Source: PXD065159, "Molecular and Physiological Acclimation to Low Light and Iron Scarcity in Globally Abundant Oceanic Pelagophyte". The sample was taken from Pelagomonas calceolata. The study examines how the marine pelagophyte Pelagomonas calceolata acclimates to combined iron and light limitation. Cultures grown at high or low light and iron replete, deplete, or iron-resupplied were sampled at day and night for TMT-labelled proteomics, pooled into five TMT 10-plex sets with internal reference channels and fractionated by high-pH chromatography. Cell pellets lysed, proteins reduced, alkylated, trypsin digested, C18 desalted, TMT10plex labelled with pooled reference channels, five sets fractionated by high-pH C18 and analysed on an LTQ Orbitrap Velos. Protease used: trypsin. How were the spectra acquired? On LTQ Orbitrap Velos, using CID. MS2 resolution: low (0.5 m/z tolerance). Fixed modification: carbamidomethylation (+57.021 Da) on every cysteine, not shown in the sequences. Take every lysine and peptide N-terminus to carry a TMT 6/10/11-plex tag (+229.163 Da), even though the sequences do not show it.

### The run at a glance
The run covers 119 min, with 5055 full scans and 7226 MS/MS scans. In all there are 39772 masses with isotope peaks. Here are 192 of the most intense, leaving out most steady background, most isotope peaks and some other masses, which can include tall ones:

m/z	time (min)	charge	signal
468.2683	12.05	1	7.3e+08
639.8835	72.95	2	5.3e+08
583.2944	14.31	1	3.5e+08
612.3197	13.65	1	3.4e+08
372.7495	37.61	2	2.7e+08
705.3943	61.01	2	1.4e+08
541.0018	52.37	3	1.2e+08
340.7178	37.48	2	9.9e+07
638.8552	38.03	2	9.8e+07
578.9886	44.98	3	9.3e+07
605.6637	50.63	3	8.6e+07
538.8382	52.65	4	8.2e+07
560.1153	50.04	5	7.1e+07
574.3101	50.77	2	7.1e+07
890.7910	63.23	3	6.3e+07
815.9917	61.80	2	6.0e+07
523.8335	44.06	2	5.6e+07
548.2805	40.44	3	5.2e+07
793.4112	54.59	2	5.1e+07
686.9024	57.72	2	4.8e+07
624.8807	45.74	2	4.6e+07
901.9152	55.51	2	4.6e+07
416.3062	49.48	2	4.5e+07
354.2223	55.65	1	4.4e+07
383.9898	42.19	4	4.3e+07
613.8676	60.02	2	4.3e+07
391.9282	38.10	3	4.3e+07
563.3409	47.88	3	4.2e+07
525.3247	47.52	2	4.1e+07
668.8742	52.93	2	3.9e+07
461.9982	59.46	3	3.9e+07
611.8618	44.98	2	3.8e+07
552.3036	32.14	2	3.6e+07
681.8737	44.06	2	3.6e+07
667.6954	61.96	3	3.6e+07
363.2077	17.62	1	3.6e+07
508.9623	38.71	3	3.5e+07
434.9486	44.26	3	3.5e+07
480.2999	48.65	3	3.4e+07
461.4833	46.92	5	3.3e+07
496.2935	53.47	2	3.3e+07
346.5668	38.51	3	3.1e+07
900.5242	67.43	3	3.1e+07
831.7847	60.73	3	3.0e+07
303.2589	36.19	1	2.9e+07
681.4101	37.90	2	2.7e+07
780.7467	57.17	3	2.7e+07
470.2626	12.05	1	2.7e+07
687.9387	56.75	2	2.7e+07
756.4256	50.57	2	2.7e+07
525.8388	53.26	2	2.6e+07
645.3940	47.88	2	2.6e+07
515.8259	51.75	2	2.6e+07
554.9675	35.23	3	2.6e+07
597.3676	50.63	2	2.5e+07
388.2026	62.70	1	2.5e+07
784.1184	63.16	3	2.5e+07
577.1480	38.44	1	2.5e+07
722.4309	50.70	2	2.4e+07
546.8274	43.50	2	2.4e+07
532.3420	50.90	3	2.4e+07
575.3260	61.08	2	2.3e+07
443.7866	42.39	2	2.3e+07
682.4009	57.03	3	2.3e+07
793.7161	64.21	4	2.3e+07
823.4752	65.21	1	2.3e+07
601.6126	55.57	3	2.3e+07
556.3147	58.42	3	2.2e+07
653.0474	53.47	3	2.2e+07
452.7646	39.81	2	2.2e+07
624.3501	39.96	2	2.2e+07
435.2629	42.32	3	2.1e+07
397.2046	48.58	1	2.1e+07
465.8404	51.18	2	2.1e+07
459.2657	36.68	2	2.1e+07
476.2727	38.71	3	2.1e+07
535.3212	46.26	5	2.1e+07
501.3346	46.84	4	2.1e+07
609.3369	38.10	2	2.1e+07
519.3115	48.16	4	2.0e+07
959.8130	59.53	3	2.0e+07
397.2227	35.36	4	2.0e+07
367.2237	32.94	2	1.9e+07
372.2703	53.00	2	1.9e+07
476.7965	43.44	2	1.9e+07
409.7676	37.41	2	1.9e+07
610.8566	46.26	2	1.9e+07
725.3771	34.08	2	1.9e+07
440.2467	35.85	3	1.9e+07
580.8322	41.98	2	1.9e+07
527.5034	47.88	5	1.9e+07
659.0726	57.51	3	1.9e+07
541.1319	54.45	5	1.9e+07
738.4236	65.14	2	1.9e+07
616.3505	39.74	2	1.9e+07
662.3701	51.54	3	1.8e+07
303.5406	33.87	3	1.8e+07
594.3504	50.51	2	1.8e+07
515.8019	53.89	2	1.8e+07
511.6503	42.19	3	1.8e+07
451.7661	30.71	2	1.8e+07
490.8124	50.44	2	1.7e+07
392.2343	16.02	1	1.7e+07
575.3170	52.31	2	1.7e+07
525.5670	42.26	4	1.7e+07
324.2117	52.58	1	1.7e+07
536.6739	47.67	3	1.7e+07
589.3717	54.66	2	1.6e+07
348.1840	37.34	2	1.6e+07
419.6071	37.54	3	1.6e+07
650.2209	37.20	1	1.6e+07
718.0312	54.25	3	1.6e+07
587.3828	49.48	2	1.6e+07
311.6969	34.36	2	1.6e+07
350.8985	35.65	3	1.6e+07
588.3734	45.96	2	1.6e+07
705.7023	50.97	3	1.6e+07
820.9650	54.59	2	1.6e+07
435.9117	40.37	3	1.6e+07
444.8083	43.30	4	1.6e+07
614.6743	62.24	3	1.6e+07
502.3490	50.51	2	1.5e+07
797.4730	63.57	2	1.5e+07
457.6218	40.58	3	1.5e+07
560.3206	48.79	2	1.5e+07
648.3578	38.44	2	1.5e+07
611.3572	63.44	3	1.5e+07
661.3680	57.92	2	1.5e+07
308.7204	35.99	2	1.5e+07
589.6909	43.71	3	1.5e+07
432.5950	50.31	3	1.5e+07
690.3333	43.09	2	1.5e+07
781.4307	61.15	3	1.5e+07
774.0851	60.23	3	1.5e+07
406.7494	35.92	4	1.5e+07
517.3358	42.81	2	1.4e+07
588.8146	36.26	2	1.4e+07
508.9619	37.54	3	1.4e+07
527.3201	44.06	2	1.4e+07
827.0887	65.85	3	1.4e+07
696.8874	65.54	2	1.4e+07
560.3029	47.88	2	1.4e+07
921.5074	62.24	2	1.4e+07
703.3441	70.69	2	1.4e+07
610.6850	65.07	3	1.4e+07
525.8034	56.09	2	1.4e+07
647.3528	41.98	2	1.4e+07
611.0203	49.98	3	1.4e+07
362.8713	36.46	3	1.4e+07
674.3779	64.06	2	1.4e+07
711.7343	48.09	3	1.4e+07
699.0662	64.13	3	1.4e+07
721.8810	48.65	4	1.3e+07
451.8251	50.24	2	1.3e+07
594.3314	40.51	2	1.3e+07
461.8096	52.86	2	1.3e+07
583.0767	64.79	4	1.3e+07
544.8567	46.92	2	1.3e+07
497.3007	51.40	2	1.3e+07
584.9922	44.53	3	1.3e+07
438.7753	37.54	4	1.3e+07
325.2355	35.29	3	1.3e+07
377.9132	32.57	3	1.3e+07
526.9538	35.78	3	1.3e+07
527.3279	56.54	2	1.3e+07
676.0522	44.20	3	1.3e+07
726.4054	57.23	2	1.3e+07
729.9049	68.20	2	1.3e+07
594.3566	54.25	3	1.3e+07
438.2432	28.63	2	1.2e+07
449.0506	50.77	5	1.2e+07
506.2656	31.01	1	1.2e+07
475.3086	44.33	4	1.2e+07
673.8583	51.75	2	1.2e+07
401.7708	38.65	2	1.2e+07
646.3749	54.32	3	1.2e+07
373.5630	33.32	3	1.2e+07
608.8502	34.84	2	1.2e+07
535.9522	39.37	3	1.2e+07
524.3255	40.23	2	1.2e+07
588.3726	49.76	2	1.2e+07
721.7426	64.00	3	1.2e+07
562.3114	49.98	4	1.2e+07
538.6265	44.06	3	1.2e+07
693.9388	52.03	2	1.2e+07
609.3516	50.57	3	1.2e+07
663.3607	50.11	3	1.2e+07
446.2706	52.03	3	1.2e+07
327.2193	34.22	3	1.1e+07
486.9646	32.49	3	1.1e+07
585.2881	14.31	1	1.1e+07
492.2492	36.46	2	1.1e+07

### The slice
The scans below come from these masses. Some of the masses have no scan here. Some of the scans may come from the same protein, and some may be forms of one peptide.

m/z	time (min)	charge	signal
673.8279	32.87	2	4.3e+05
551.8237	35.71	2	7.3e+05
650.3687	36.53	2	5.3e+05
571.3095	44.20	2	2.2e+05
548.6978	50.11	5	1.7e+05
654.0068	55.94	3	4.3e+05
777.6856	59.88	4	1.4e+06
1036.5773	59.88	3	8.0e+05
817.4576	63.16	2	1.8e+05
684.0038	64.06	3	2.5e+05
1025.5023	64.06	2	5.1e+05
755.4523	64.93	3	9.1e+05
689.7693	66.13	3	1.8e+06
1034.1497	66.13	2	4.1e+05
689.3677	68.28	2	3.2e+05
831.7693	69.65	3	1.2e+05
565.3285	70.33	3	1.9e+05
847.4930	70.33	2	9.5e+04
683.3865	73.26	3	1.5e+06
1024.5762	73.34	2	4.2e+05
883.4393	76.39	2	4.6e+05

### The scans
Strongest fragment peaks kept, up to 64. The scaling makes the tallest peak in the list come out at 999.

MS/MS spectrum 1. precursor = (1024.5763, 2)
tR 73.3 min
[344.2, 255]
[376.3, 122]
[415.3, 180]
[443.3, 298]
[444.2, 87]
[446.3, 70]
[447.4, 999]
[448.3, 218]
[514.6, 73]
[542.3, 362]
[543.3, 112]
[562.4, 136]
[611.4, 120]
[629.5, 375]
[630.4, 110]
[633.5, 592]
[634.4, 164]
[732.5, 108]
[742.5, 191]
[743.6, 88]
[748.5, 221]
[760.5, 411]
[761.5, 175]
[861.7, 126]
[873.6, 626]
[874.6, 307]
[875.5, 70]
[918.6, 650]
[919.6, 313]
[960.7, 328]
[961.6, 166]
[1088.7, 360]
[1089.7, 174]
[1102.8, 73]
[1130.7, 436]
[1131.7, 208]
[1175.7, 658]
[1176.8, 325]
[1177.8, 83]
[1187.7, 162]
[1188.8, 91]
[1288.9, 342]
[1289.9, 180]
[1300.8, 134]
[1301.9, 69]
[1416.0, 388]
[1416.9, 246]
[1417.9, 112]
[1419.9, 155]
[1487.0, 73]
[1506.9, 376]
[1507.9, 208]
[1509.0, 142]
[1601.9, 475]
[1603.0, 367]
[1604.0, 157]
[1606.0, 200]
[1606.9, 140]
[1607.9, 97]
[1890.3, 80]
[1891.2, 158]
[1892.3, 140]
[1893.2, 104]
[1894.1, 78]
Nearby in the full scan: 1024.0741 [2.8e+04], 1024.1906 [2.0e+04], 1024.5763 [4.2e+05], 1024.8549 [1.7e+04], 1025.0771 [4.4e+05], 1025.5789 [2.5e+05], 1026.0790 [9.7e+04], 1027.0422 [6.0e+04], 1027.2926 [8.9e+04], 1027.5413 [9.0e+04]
Match: NVVSMLSGLGLDADAK - 0.99
Labelled peaks:
b1	344.2
y1	376.3
a2	415.3
b2	443.3
b2 isotope	444.2
y2	447.4
y2 isotope	448.3
a3	514.6
b3	542.3
b3 isotope	543.3
y3	562.4
b4-H2O	611.4
b4	629.5
b4 isotope	630.4
y4	633.5
y4 isotope	634.4
a5	732.5
b5-H2O	742.5
b5-H2O isotope	743.6
y5	748.5
b5	760.5
b5 isotope	761.5
y6	861.7
b6	873.6
b6 isotope	874.6
y7	918.6
y7 isotope	919.6
b7	960.7
b7 isotope	961.6
y9	1088.7
y9 isotope	1089.7
a9	1102.8
b9	1130.7
b9 isotope	1131.7
y10	1175.7
y10 isotope	1176.8
b10	1187.7
b10 isotope	1188.8
y11	1288.9
y11 isotope	1289.9
b11	1300.8
b11 isotope	1301.9
b12	1416.0
b12 isotope	1416.9
y12	1419.9
b13	1487.0
y13	1506.9
y13 isotope	1507.9
b14	1601.9
b14 isotope	1603.0
y14	1606.0
y14 isotope	1606.9

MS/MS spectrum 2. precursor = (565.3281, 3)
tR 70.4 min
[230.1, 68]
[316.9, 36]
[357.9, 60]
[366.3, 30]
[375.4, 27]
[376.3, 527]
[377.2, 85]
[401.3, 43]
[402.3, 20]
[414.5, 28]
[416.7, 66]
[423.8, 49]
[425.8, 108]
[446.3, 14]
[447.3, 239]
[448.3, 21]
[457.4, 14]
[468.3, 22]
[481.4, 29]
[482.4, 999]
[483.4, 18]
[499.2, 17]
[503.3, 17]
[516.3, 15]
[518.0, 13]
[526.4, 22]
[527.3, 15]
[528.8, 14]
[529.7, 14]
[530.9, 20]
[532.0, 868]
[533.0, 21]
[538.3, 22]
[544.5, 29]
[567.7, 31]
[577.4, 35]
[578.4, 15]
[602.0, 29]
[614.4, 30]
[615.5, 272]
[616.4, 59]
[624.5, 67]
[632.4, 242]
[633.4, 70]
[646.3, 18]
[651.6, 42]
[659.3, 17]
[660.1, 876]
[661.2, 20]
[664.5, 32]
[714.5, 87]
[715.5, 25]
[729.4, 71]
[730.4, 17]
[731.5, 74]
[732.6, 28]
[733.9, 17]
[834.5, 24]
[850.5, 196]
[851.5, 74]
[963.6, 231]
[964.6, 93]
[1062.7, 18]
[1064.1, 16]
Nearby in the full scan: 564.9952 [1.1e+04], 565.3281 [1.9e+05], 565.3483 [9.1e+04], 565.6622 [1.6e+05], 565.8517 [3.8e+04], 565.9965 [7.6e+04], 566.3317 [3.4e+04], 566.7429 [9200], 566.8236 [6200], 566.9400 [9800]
Match: EAFSWLVANAK - 0.99
Labelled peaks:
y4++	316.9
y5++	366.3
y1	376.3
y1 isotope	377.2
b5-H2O++	416.7
b5++	425.8
y2	447.3
y2 isotope	448.3
b6++	482.4
b7++	532.0
y3-NH3	544.5
b3	577.4
b3 isotope	578.4
y4-H2O	614.4
b9-H2O++ or y4-NH3	615.5
y4	632.4
y4 isotope	633.4
b10++	660.1
b4	664.5
y5-NH3	714.5
y5-NH3 isotope	715.5
y5	731.5
y5 isotope	732.6
b5	850.5
b5 isotope	851.5
b6	963.6
b6 isotope	964.6

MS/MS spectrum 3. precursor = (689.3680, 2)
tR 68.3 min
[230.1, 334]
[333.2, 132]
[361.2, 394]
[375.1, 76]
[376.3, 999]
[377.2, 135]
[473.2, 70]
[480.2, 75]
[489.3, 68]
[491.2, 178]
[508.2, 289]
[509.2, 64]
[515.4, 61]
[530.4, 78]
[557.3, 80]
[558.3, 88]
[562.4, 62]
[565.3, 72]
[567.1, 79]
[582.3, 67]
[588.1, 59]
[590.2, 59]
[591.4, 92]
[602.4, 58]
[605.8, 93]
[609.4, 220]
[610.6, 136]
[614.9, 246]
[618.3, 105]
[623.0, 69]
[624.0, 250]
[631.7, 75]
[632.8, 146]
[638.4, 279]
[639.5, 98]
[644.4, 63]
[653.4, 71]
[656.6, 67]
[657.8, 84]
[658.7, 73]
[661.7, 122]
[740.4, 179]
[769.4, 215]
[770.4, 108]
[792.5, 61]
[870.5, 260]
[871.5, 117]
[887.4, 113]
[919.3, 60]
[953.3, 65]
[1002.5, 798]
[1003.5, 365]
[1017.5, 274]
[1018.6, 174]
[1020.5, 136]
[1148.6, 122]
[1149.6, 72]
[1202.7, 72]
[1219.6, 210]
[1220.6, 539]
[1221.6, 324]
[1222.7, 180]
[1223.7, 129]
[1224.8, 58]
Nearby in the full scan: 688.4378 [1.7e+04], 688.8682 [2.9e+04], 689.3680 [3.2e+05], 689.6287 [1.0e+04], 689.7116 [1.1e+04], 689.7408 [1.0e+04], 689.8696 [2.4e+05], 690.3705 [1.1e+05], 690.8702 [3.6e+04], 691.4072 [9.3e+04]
Match: MFTMFDK - 0.99
Labelled peaks:
a1	333.2
b1	361.2
y1	376.3
y1 isotope	377.2
a2	480.2
y2	491.2
b2	508.2
b3-H2O	591.4
b3	609.4
y3	638.4
y3 isotope	639.5
b4	740.4
y4	769.4
y4 isotope	770.4
y5	870.5
y5 isotope	871.5
b5	887.4
b6	1002.5
b6 isotope	1003.5
y6	1017.5
y6 isotope	1018.6

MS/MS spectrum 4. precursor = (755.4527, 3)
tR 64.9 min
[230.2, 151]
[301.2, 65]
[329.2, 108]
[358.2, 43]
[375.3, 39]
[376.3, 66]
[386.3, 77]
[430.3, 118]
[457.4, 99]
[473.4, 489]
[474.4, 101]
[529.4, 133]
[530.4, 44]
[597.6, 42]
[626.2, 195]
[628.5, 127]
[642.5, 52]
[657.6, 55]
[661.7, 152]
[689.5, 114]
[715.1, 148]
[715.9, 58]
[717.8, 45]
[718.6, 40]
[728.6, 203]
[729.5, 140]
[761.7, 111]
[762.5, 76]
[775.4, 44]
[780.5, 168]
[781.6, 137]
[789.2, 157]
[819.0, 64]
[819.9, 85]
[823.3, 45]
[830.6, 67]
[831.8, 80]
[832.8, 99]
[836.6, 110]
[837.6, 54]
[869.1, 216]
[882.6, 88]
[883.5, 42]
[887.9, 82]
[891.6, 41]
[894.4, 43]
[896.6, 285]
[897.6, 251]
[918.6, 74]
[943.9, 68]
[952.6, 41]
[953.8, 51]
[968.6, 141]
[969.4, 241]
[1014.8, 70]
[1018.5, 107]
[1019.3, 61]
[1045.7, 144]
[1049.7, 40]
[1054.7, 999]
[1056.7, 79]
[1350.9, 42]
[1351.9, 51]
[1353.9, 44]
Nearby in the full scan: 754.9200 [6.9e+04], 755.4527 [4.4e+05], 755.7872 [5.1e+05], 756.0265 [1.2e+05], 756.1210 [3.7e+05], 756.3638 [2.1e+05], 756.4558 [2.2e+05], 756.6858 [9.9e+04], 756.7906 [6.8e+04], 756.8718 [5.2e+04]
Match: VTVVDSIAGKFSEPK - 0.99
Labelled peaks:
a1	301.2
b1	329.2
y1-H2O	358.2
y1	376.3
b2	430.3
y2	473.4
y2 isotope	474.4
b3	529.4
b3 isotope	530.4
y6++	597.6
y7++	626.2
b4	628.5
y8++	661.7
y4	689.5
b10++	715.1
y10++	761.7
y11++	819.0
b6	830.6
y5	836.6
y5 isotope	837.6
b13++	896.6
y14++	968.6
b8	1014.8

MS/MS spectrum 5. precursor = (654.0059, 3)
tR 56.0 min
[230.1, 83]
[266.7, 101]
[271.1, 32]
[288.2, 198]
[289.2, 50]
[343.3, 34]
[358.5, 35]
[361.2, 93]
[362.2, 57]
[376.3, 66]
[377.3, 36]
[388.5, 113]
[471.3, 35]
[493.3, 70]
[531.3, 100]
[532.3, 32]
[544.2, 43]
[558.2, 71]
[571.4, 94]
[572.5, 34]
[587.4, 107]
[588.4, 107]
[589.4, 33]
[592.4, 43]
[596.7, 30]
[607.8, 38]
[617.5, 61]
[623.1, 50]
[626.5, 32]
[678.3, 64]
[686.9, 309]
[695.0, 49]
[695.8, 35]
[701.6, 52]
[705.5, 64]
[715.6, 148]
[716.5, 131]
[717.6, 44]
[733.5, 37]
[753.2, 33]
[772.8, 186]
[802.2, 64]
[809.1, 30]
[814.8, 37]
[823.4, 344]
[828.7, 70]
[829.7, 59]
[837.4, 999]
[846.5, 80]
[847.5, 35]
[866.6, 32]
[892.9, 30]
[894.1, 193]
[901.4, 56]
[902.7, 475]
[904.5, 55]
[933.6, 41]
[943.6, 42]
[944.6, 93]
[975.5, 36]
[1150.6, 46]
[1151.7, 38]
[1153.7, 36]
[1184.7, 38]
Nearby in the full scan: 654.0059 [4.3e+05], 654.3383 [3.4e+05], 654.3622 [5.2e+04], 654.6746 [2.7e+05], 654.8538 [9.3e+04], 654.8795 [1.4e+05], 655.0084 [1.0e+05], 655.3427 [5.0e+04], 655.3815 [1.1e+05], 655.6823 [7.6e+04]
Match: QTEQLREWENEIR - 0.99
Labelled peaks:
b2++	230.1
y2	288.2
b6++	493.3
y4	531.3
y4 isotope	532.3
b3-NH3	571.4
b3-NH3 isotope	572.5
b3	588.4
b3 isotope	589.4
y10++	686.9
b9++	715.6
b10++	772.8
b11++	837.4
y6	846.5
y6 isotope	847.5
y7	975.5

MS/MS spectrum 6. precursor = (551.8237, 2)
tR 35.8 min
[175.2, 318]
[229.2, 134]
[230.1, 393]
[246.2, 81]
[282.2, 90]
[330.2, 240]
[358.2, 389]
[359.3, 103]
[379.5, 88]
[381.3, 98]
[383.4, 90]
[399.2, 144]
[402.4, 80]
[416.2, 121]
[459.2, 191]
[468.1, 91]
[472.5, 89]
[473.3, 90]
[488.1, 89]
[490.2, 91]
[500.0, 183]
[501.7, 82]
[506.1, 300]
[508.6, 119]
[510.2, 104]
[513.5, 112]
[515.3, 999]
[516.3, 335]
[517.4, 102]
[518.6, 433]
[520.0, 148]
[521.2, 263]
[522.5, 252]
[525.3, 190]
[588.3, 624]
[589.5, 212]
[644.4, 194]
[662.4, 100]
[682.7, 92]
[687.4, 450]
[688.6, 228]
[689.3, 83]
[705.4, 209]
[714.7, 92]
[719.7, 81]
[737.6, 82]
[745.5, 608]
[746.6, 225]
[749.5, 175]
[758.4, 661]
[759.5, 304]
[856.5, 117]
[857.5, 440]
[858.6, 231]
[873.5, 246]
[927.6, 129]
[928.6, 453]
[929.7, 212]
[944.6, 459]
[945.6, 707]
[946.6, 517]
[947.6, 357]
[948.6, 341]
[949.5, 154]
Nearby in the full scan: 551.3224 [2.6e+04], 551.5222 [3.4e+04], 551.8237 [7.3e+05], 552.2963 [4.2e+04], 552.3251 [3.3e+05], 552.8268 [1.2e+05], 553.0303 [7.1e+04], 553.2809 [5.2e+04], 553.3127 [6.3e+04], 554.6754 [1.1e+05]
Match: QTEVAVAR - 0.99
Labelled peaks:
y1	175.2
y2-NH3	229.2
y2	246.2
a1	330.2
b1	358.2
b1 isotope	359.3
y4-NH3	399.2
y4	416.2
b2	459.2
y5	515.3
y5 isotope	516.3
b3	588.3
b3 isotope	589.5
y6	644.4
b4	687.4
b4 isotope	688.6
y7	745.5
y7 isotope	746.6
b5	758.4
b5 isotope	759.5
b6	857.5
b6 isotope	858.6
b7	928.6
b7 isotope	929.7

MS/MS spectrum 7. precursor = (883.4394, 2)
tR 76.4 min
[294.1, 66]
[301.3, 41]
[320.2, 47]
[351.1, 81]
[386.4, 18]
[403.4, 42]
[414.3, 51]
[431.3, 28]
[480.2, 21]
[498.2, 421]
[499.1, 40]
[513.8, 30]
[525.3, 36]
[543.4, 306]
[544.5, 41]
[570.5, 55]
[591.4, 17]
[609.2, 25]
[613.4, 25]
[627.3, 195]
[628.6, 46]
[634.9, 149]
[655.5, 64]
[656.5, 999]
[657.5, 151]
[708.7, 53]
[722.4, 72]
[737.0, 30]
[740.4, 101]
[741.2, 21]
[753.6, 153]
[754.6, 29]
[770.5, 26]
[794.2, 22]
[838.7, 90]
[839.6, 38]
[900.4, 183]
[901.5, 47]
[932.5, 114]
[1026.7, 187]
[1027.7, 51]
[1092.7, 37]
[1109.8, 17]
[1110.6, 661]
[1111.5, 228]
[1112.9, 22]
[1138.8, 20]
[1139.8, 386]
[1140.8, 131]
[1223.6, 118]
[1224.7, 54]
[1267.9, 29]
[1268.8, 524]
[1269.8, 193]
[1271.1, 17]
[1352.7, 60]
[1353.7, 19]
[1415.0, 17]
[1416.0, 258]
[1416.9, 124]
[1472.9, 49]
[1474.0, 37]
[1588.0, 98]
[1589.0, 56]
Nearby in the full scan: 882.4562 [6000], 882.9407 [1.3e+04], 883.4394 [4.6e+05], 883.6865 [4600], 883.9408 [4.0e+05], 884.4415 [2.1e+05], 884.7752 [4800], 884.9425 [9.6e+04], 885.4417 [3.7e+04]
Match: AIELPICLEFGDC - 0.99
Labelled peaks:
y2	294.1
b1	301.3
y3	351.1
a2	386.4
b2	414.3
y4-H2O	480.2
y4	498.2
y4 isotope	499.1
b3-H2O	525.3
b3	543.4
b3 isotope	544.5
y5-H2O	609.2
y5	627.3
a4	628.6
b4	656.5
b4 isotope	657.5
y6-H2O	722.4
y6	740.4
y6 isotope	741.2
b5	753.6
b5 isotope	754.6
a6	838.7
y7	900.4
y7 isotope	901.5
b7	1026.7
b7 isotope	1027.7
y9	1110.6
y9 isotope	1111.5
b8	1139.8
b8 isotope	1140.8
y10	1223.6
y10 isotope	1224.7
b9	1268.8
b9 isotope	1269.8
y11	1352.7
y11 isotope	1353.7
b10	1416.0
b10 isotope	1416.9
b11	1472.9
b11 isotope	1474.0
b12	1588.0
b12 isotope	1589.0

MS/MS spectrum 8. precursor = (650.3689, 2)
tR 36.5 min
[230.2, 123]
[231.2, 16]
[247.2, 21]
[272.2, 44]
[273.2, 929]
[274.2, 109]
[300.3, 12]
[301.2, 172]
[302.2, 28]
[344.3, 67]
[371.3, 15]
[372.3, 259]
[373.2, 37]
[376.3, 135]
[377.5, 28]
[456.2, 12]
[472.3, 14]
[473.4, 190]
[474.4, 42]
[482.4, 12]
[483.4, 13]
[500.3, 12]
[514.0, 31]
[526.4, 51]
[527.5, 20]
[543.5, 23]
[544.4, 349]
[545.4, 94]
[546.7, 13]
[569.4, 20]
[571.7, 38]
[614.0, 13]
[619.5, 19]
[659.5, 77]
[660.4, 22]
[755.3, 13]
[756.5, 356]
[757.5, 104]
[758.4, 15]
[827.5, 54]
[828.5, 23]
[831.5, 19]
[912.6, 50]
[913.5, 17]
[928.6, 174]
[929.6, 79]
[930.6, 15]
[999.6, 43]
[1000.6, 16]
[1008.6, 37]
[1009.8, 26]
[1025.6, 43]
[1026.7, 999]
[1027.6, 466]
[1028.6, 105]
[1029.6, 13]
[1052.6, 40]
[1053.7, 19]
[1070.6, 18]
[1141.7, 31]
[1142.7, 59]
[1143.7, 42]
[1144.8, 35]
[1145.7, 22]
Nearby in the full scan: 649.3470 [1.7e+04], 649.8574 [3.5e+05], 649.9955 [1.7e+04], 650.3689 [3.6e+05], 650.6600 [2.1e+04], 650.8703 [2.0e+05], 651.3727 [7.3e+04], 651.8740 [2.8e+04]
Match: AAPGDDAPK - 0.99
Labelled peaks:
a1	273.2
b1	301.2
a2	344.3
b2	372.3
b2 isotope	373.2
y1	376.3
y1 isotope	377.5
y2	473.4
y2 isotope	474.4
y3	544.4
y3 isotope	545.4
y4	659.5
y4 isotope	660.4
b6	756.5
b7	827.5
b7 isotope	828.5
y7	928.6
y7 isotope	929.6
y8	999.6
y8 isotope	1000.6

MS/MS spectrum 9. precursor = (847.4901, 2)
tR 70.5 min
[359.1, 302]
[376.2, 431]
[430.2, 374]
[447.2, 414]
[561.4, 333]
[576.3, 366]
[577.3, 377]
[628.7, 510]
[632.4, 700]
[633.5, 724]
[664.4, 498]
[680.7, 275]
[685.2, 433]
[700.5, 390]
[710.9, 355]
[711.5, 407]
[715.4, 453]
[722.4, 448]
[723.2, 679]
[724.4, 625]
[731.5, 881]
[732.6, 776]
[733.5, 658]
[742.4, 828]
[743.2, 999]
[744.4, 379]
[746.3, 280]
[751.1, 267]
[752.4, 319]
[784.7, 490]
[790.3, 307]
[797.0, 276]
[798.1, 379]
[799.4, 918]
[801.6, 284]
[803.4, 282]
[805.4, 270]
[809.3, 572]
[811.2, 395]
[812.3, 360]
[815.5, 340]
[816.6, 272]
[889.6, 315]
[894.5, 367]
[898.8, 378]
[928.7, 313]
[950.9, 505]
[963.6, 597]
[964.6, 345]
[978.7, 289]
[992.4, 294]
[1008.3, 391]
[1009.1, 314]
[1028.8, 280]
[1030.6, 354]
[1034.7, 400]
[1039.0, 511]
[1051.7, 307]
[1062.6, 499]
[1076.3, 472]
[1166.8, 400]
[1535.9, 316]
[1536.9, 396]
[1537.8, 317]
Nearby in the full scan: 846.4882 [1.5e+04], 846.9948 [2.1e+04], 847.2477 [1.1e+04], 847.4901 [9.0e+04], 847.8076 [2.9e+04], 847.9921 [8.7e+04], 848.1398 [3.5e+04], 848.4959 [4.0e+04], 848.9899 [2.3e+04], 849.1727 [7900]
Same neutral mass as scan 2, in a different charge state and at about the same time. The peaks in common include that scan's b3, b4, b6, y1, y2, y4 and y5.
Match: EAFSWLVANAK - 0.99
Labelled peaks:
b1	359.1
y1	376.2
b2	430.2
y2	447.2
y3	561.4
b3	577.3
y4	632.4
b4	664.4
y5	731.5
b6	963.6
b6 isotope	964.6
y7	1030.6
b7	1062.6

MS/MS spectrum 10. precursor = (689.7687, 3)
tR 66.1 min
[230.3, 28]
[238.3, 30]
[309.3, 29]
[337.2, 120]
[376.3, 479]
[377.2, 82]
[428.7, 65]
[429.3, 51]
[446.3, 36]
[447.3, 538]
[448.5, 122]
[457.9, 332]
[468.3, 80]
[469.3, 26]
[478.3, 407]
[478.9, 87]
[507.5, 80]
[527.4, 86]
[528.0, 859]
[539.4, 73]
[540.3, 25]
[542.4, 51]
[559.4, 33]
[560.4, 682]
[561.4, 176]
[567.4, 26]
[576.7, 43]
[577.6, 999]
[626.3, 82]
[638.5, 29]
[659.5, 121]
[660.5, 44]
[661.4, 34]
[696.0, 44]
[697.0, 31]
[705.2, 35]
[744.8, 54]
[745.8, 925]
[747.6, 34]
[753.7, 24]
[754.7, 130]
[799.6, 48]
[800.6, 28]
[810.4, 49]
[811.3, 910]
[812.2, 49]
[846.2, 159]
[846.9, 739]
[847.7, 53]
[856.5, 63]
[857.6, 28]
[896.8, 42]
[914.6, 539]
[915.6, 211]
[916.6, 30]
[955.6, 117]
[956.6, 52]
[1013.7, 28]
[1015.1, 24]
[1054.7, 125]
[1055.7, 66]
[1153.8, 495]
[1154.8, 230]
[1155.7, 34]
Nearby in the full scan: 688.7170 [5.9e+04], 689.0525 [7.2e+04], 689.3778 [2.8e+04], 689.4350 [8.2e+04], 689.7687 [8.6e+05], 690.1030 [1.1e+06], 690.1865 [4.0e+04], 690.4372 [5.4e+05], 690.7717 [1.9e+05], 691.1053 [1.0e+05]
Match: LQTAGVGVVVPASVLAK - 0.99
Labelled peaks:
y1	376.3
y1 isotope	377.2
y2-H2O	429.3
y2	447.3
y2 isotope	448.5
y7++	457.9
b8++	478.3
y8++	507.5
b9++	528.0
y3-H2O	542.4
y3	560.4
y3 isotope	561.4
b10++	577.6
y4	659.5
y4 isotope	660.5
b13-H2O++	696.0
b14-H2O++	745.8
b14++	754.7
b15++	811.3
b16++	846.9
b7	856.5
b7 isotope	857.6
y7	914.6
y7 isotope	915.6
b8	955.6
b8 isotope	956.6
y8	1013.7
b9	1054.7
b9 isotope	1055.7
b10	1153.8
b10 isotope	1154.8

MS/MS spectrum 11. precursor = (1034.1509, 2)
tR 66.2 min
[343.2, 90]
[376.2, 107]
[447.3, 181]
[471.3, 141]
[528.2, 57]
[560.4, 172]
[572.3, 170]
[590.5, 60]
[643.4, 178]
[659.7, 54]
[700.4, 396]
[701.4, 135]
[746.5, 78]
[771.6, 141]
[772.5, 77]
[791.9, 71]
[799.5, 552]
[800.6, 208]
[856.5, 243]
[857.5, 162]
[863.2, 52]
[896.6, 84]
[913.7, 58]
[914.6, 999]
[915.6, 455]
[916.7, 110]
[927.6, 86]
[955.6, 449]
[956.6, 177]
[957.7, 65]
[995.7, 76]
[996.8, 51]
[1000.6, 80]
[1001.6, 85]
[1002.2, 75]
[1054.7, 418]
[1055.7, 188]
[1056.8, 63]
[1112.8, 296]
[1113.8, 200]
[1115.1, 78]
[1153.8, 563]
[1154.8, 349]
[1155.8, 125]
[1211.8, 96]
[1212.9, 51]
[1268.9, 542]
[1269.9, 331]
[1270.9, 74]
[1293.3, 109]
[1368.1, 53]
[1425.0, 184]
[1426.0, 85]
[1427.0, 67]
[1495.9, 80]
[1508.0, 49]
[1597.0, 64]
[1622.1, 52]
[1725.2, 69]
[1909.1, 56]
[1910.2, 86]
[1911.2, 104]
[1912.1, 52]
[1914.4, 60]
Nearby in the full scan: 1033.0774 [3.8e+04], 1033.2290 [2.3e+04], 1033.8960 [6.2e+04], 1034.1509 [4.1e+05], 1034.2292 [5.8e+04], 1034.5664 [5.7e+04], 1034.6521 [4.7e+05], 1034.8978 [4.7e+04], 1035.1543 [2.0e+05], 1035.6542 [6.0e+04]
Same neutral mass as scan 10, in a different charge state and at about the same time. Recurring here: that scan's b8, b9, b10, y1, y2, y3, y4 and y7.
Match: LQTAGVGVVVPASVLAK - 0.99
Labelled peaks:
b1	343.2
y1	376.2
y2	447.3
b2	471.3
y3	560.4
b3	572.3
b4	643.4
y4	659.7
b5	700.4
b5 isotope	701.4
y5	746.5
a6	771.6
b6	799.5
b7	856.5
b7 isotope	857.5
y16++	863.2
y7-H2O	896.6
y7	914.6
y7 isotope	915.6
a8	927.6
b8	955.6
b8 isotope	956.6
y8-H2O	995.7
y8-H2O isotope	996.8
b9	1054.7
b9 isotope	1055.7
y9	1112.8
y9 isotope	1113.8
b10	1153.8
b10 isotope	1154.8
y10	1211.8
y10 isotope	1212.9
y11	1268.9
y11 isotope	1269.9
y13	1425.0
y13 isotope	1426.0
y14	1495.9
b14	1508.0
y15	1597.0
y16	1725.2

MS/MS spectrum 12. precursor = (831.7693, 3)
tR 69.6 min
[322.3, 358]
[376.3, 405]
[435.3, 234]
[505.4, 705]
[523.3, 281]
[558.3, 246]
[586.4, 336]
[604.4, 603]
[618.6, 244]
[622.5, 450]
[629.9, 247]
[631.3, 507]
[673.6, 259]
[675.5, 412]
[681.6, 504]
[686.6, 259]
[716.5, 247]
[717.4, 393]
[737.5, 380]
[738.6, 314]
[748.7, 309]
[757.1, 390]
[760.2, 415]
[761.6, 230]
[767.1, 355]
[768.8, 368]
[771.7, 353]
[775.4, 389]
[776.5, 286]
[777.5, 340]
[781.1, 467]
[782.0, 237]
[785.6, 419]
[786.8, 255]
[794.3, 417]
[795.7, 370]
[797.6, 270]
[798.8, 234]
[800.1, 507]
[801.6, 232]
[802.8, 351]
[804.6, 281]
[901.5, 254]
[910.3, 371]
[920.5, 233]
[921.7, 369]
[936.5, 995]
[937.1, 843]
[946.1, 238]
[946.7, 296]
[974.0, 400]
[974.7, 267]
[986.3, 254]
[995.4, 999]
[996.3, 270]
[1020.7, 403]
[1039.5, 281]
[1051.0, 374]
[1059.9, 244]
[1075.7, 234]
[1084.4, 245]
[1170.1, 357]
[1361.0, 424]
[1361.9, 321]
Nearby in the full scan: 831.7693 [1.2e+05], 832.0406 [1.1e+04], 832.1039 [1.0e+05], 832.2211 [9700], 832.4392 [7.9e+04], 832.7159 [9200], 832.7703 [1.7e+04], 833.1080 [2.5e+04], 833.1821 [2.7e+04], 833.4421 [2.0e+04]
Match: DASELDSSVAGVLDETAVEK - 0.90
Labelled peaks:
y1	376.3
y2	505.4
y3	604.4
b11-H2O++	622.5
b11++	631.3
y4	675.5
b13++	737.5
y5	776.5
b16++	910.3
b17-H2O++	936.5
b18-H2O++	986.3
y7	1020.7
y18++	1039.5
b19++	1059.9

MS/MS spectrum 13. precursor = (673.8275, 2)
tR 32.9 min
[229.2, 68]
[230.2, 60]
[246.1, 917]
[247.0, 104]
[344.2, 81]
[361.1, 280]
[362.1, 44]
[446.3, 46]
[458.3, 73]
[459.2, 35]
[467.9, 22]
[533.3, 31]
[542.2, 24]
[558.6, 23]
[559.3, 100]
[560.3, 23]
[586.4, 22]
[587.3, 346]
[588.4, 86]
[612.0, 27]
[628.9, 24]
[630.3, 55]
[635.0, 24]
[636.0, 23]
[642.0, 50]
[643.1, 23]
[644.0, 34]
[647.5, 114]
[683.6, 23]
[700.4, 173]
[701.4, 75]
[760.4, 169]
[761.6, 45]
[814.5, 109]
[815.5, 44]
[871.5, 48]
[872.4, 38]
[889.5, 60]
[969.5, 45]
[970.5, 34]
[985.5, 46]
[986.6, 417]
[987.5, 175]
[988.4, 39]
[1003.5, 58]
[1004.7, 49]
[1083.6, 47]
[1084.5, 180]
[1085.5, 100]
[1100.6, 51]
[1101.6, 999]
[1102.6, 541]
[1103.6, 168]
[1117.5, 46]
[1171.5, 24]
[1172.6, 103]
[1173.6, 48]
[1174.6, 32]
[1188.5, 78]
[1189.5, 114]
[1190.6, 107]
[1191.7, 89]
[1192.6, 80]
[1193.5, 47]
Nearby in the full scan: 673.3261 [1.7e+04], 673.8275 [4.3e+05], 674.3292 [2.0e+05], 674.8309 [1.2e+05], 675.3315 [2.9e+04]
Match: NNEINGDDAR - 0.99
Labelled peaks:
y2-NH3	229.2
y2	246.1
b1 or y3-NH3	344.2
y3	361.1
y3 isotope	362.1
b2	458.3
y5	533.3
a3	559.3
b3	587.3
b3 isotope	588.4
y6-NH3	630.3
y6	647.5
b4	700.4
b4 isotope	701.4
y7	760.4
b5	814.5
b5 isotope	815.5
b6	871.5
y8	889.5
b7-NH3	969.5
b7-NH3 isotope	970.5
y9-H2O	985.5
b7	986.6
b7 isotope	987.5
y9	1003.5
b8-H2O	1083.6
b8-NH3	1084.5
b8-NH3 isotope	1085.5
b8	1101.6
b8 isotope	1102.6
b9	1172.6
b9 isotope	1173.6

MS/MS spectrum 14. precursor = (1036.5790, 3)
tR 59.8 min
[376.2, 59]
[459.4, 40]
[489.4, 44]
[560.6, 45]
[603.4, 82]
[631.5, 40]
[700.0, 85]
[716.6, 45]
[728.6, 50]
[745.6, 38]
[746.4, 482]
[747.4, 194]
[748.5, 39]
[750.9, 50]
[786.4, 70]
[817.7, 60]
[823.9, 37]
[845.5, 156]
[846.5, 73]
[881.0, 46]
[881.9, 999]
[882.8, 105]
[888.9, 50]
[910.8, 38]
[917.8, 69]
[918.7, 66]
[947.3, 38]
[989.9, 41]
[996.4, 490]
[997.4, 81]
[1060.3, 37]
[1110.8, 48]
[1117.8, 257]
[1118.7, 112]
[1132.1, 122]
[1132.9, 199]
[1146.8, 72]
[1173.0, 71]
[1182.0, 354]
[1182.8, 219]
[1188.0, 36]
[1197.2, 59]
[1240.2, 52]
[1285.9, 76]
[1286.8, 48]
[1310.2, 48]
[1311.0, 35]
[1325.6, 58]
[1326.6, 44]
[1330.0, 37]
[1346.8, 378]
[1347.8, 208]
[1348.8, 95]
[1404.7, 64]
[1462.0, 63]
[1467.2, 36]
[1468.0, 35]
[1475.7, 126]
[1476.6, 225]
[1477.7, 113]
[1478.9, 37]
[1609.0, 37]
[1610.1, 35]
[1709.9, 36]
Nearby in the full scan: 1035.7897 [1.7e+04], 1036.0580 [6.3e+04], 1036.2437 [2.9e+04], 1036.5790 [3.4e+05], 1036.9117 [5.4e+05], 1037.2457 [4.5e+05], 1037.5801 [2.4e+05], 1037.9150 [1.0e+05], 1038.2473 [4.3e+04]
Match: ASATADVPVKTFDGGDAGTATLNLK - 0.99
Labelled peaks:
y1	376.2
b3	459.4
y2	489.4
y3	603.4
b5	631.5
b10++	700.0
y4	716.6
b6	746.4
b6 isotope	747.4
b7	845.5
b13++	881.9
b16++	996.4
b18++	1060.3
b19++	1110.8
y9	1117.8
y9 isotope	1118.7
y18++	1132.1
y19++	1182.0
b23++	1310.2
y12	1346.8
y12 isotope	1347.8
y14	1609.0
y14 isotope	1610.1
y15	1709.9

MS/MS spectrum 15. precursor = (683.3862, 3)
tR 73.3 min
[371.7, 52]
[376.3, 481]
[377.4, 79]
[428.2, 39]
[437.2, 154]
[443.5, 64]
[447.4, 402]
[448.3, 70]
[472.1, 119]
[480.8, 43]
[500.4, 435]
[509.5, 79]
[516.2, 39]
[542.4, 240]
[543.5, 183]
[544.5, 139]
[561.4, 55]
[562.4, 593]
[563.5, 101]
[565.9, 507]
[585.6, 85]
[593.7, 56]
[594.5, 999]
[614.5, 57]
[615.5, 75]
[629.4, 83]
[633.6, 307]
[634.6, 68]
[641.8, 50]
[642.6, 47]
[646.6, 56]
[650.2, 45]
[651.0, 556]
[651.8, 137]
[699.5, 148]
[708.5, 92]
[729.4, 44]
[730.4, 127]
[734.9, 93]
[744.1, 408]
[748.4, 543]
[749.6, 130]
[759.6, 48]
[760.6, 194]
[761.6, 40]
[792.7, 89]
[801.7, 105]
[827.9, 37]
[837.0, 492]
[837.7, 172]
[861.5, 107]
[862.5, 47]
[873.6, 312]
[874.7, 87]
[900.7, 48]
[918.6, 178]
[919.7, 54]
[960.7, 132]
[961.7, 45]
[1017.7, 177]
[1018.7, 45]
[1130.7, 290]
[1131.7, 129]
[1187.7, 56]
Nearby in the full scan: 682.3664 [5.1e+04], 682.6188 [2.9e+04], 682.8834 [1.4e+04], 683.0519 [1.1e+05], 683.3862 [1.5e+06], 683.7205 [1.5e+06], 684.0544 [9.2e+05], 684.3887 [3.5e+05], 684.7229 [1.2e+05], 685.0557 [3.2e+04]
The same neutral mass as scan 1, at another charge and at about the same time. Recurring here: scan 1's b10, y1, y2, y3, y4, y5, y6 and y7.
Match: NVVSMLSGLGLDADAK - 0.99
Labelled peaks:
y1	376.3
y1 isotope	377.4
y2	447.4
y2 isotope	448.3
b8-H2O++	500.4
b8++	509.5
b3	542.4
y3	562.4
y3 isotope	563.5
b9++	565.9
b10-H2O++	585.6
b10++	594.5
y4-H2O	615.5
b4	629.4
y4	633.6
y4 isotope	634.6
b11++	651.0
b12-H2O++	699.5
b12++	708.5
y5-H2O	730.4
b13-H2O++	734.9
b13++	744.1
y5	748.4
y5 isotope	749.6
b5	760.6
b5 isotope	761.6
b14-H2O++	792.7
b14++	801.7
b15++	837.0
y6	861.5
y6 isotope	862.5
b6	873.6
b6 isotope	874.7
y7	918.6
y7 isotope	919.7
b8	1017.7
b8 isotope	1018.7
b9	1130.7
b9 isotope	1131.7
b10	1187.7

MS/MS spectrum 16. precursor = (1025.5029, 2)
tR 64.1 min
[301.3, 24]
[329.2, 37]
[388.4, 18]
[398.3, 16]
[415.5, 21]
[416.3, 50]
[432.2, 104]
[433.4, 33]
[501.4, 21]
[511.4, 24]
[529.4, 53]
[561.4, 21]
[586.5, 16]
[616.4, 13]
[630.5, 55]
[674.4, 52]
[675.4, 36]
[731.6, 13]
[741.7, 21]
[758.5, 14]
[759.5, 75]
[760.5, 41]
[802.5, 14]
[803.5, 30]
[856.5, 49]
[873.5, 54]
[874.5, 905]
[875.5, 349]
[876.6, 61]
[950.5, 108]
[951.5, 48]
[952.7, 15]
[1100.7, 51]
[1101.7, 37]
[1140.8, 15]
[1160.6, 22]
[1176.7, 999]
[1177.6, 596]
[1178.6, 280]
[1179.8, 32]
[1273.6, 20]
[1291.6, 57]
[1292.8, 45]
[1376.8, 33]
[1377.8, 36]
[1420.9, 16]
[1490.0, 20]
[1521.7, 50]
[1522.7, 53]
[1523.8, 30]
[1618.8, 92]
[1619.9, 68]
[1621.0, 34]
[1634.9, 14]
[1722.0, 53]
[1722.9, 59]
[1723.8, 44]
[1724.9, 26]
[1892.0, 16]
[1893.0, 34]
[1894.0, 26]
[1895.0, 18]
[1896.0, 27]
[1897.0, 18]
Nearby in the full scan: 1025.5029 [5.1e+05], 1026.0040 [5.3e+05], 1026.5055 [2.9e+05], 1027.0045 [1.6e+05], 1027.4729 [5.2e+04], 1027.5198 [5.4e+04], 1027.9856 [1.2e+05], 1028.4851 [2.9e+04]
Match: VSLTEDPEFELEPCR - 0.99
Labelled peaks:
a1	301.3
b1	329.2
a2	388.4
b2	416.3
y3	432.2
a3	501.4
b3-H2O	511.4
b3	529.4
y4	561.4
b4	630.5
y5	674.4
b5	759.5
b5 isotope	760.5
y6	803.5
b6-H2O	856.5
b6	874.5
b6 isotope	875.5
y7	950.5
y7 isotope	951.5
b8	1100.7
b8 isotope	1101.7
y9	1176.7
y9 isotope	1177.6
y10-H2O	1273.6
y10	1291.6
y10 isotope	1292.8
b10	1376.8
b10 isotope	1377.8
y12	1521.7
y12 isotope	1522.7
b12	1618.8
b12 isotope	1619.9

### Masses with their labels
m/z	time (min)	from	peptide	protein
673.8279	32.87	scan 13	NNEINGDDAR	PSI-F (A0A7S3ZQ66)
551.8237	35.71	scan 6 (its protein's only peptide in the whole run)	QTEVAVAR	SGF29 C-terminal domain-containing protein (A0A7S4A4V8) (rests on one peptide)
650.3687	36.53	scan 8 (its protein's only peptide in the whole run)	AAPGDDAPK	HMG box domain-containing protein (A0A8J2SKJ4) (rests on one peptide)
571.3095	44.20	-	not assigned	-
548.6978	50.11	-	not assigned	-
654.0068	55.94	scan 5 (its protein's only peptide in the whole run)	QTEQLREWENEIR	Nucleoporin NSP1-like C-terminal domain-containing protein (A0A8J2SQY1) (rests on one peptide)
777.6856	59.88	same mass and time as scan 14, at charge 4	ASATADVPVKTFDGGDAGTATLNLK	Large ribosomal subunit protein uL4c (A0A8J2S401)
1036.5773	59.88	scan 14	ASATADVPVKTFDGGDAGTATLNLK	Large ribosomal subunit protein uL4c (A0A8J2S401)
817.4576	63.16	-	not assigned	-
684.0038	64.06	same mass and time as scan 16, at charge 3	VSLTEDPEFELEPCR	4-hydroxy-3-methylbut-2-en-1-yl diphosphate synthase (A0A7S3ZV25)
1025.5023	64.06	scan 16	VSLTEDPEFELEPCR	4-hydroxy-3-methylbut-2-en-1-yl diphosphate synthase (A0A7S3ZV25)
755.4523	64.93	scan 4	VTVVDSIAGKFSEPK	Large ribosomal subunit protein uL4c (A0A8J2S401)
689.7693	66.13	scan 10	LQTAGVGVVVPASVLAK	4-hydroxy-3-methylbut-2-en-1-yl diphosphate synthase (A0A7S3ZV25)
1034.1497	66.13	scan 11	LQTAGVGVVVPASVLAK	4-hydroxy-3-methylbut-2-en-1-yl diphosphate synthase (A0A7S3ZV25)
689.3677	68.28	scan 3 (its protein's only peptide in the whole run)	MFTMFDK	EF-hand domain-containing protein (A0A8J2SCB2) (rests on one peptide)
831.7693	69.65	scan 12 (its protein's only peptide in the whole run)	DASELDSSVAGVLDETAVEK	ADF-H domain-containing protein (A0A7S4A4G6) (rests on one peptide)
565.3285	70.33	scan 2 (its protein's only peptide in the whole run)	EAFSWLVANAK	Ribosome-binding factor A (A0A7S4A318) (rests on one peptide)
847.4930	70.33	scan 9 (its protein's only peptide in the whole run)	EAFSWLVANAK	Ribosome-binding factor A (A0A7S4A318) (rests on one peptide)
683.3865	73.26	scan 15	NVVSMLSGLGLDADAK	Large ribosomal subunit protein uL4c (A0A8J2S401)
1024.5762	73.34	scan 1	NVVSMLSGLGLDADAK	Large ribosomal subunit protein uL4c (A0A8J2S401)
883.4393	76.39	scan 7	AIELPICLEFGDC	PSI-F (A0A7S3ZQ66)

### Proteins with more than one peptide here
- Scans 1, 4, 14 and 15: 3 peptides of Large ribosomal subunit protein uL4c (PECAL_1P05970, A0A8J2S401). These scans cover residues 32-56, 156-170 and 173-188 of its 245 residues.
- Scans 7 and 13: 2 peptides of PSI-F (PCAL00307_LOCUS5645, A0A7S3ZQ66). These scans cover residues 76-85 and 172-184 of its 184 residues.
- Scans 10, 11 and 16: 2 peptides of 4-hydroxy-3-methylbut-2-en-1-yl diphosphate synthase (PCAL00307_LOCUS10219, A0A7S3ZV25). These scans cover residues 353-367 and 483-499 of its 759 residues.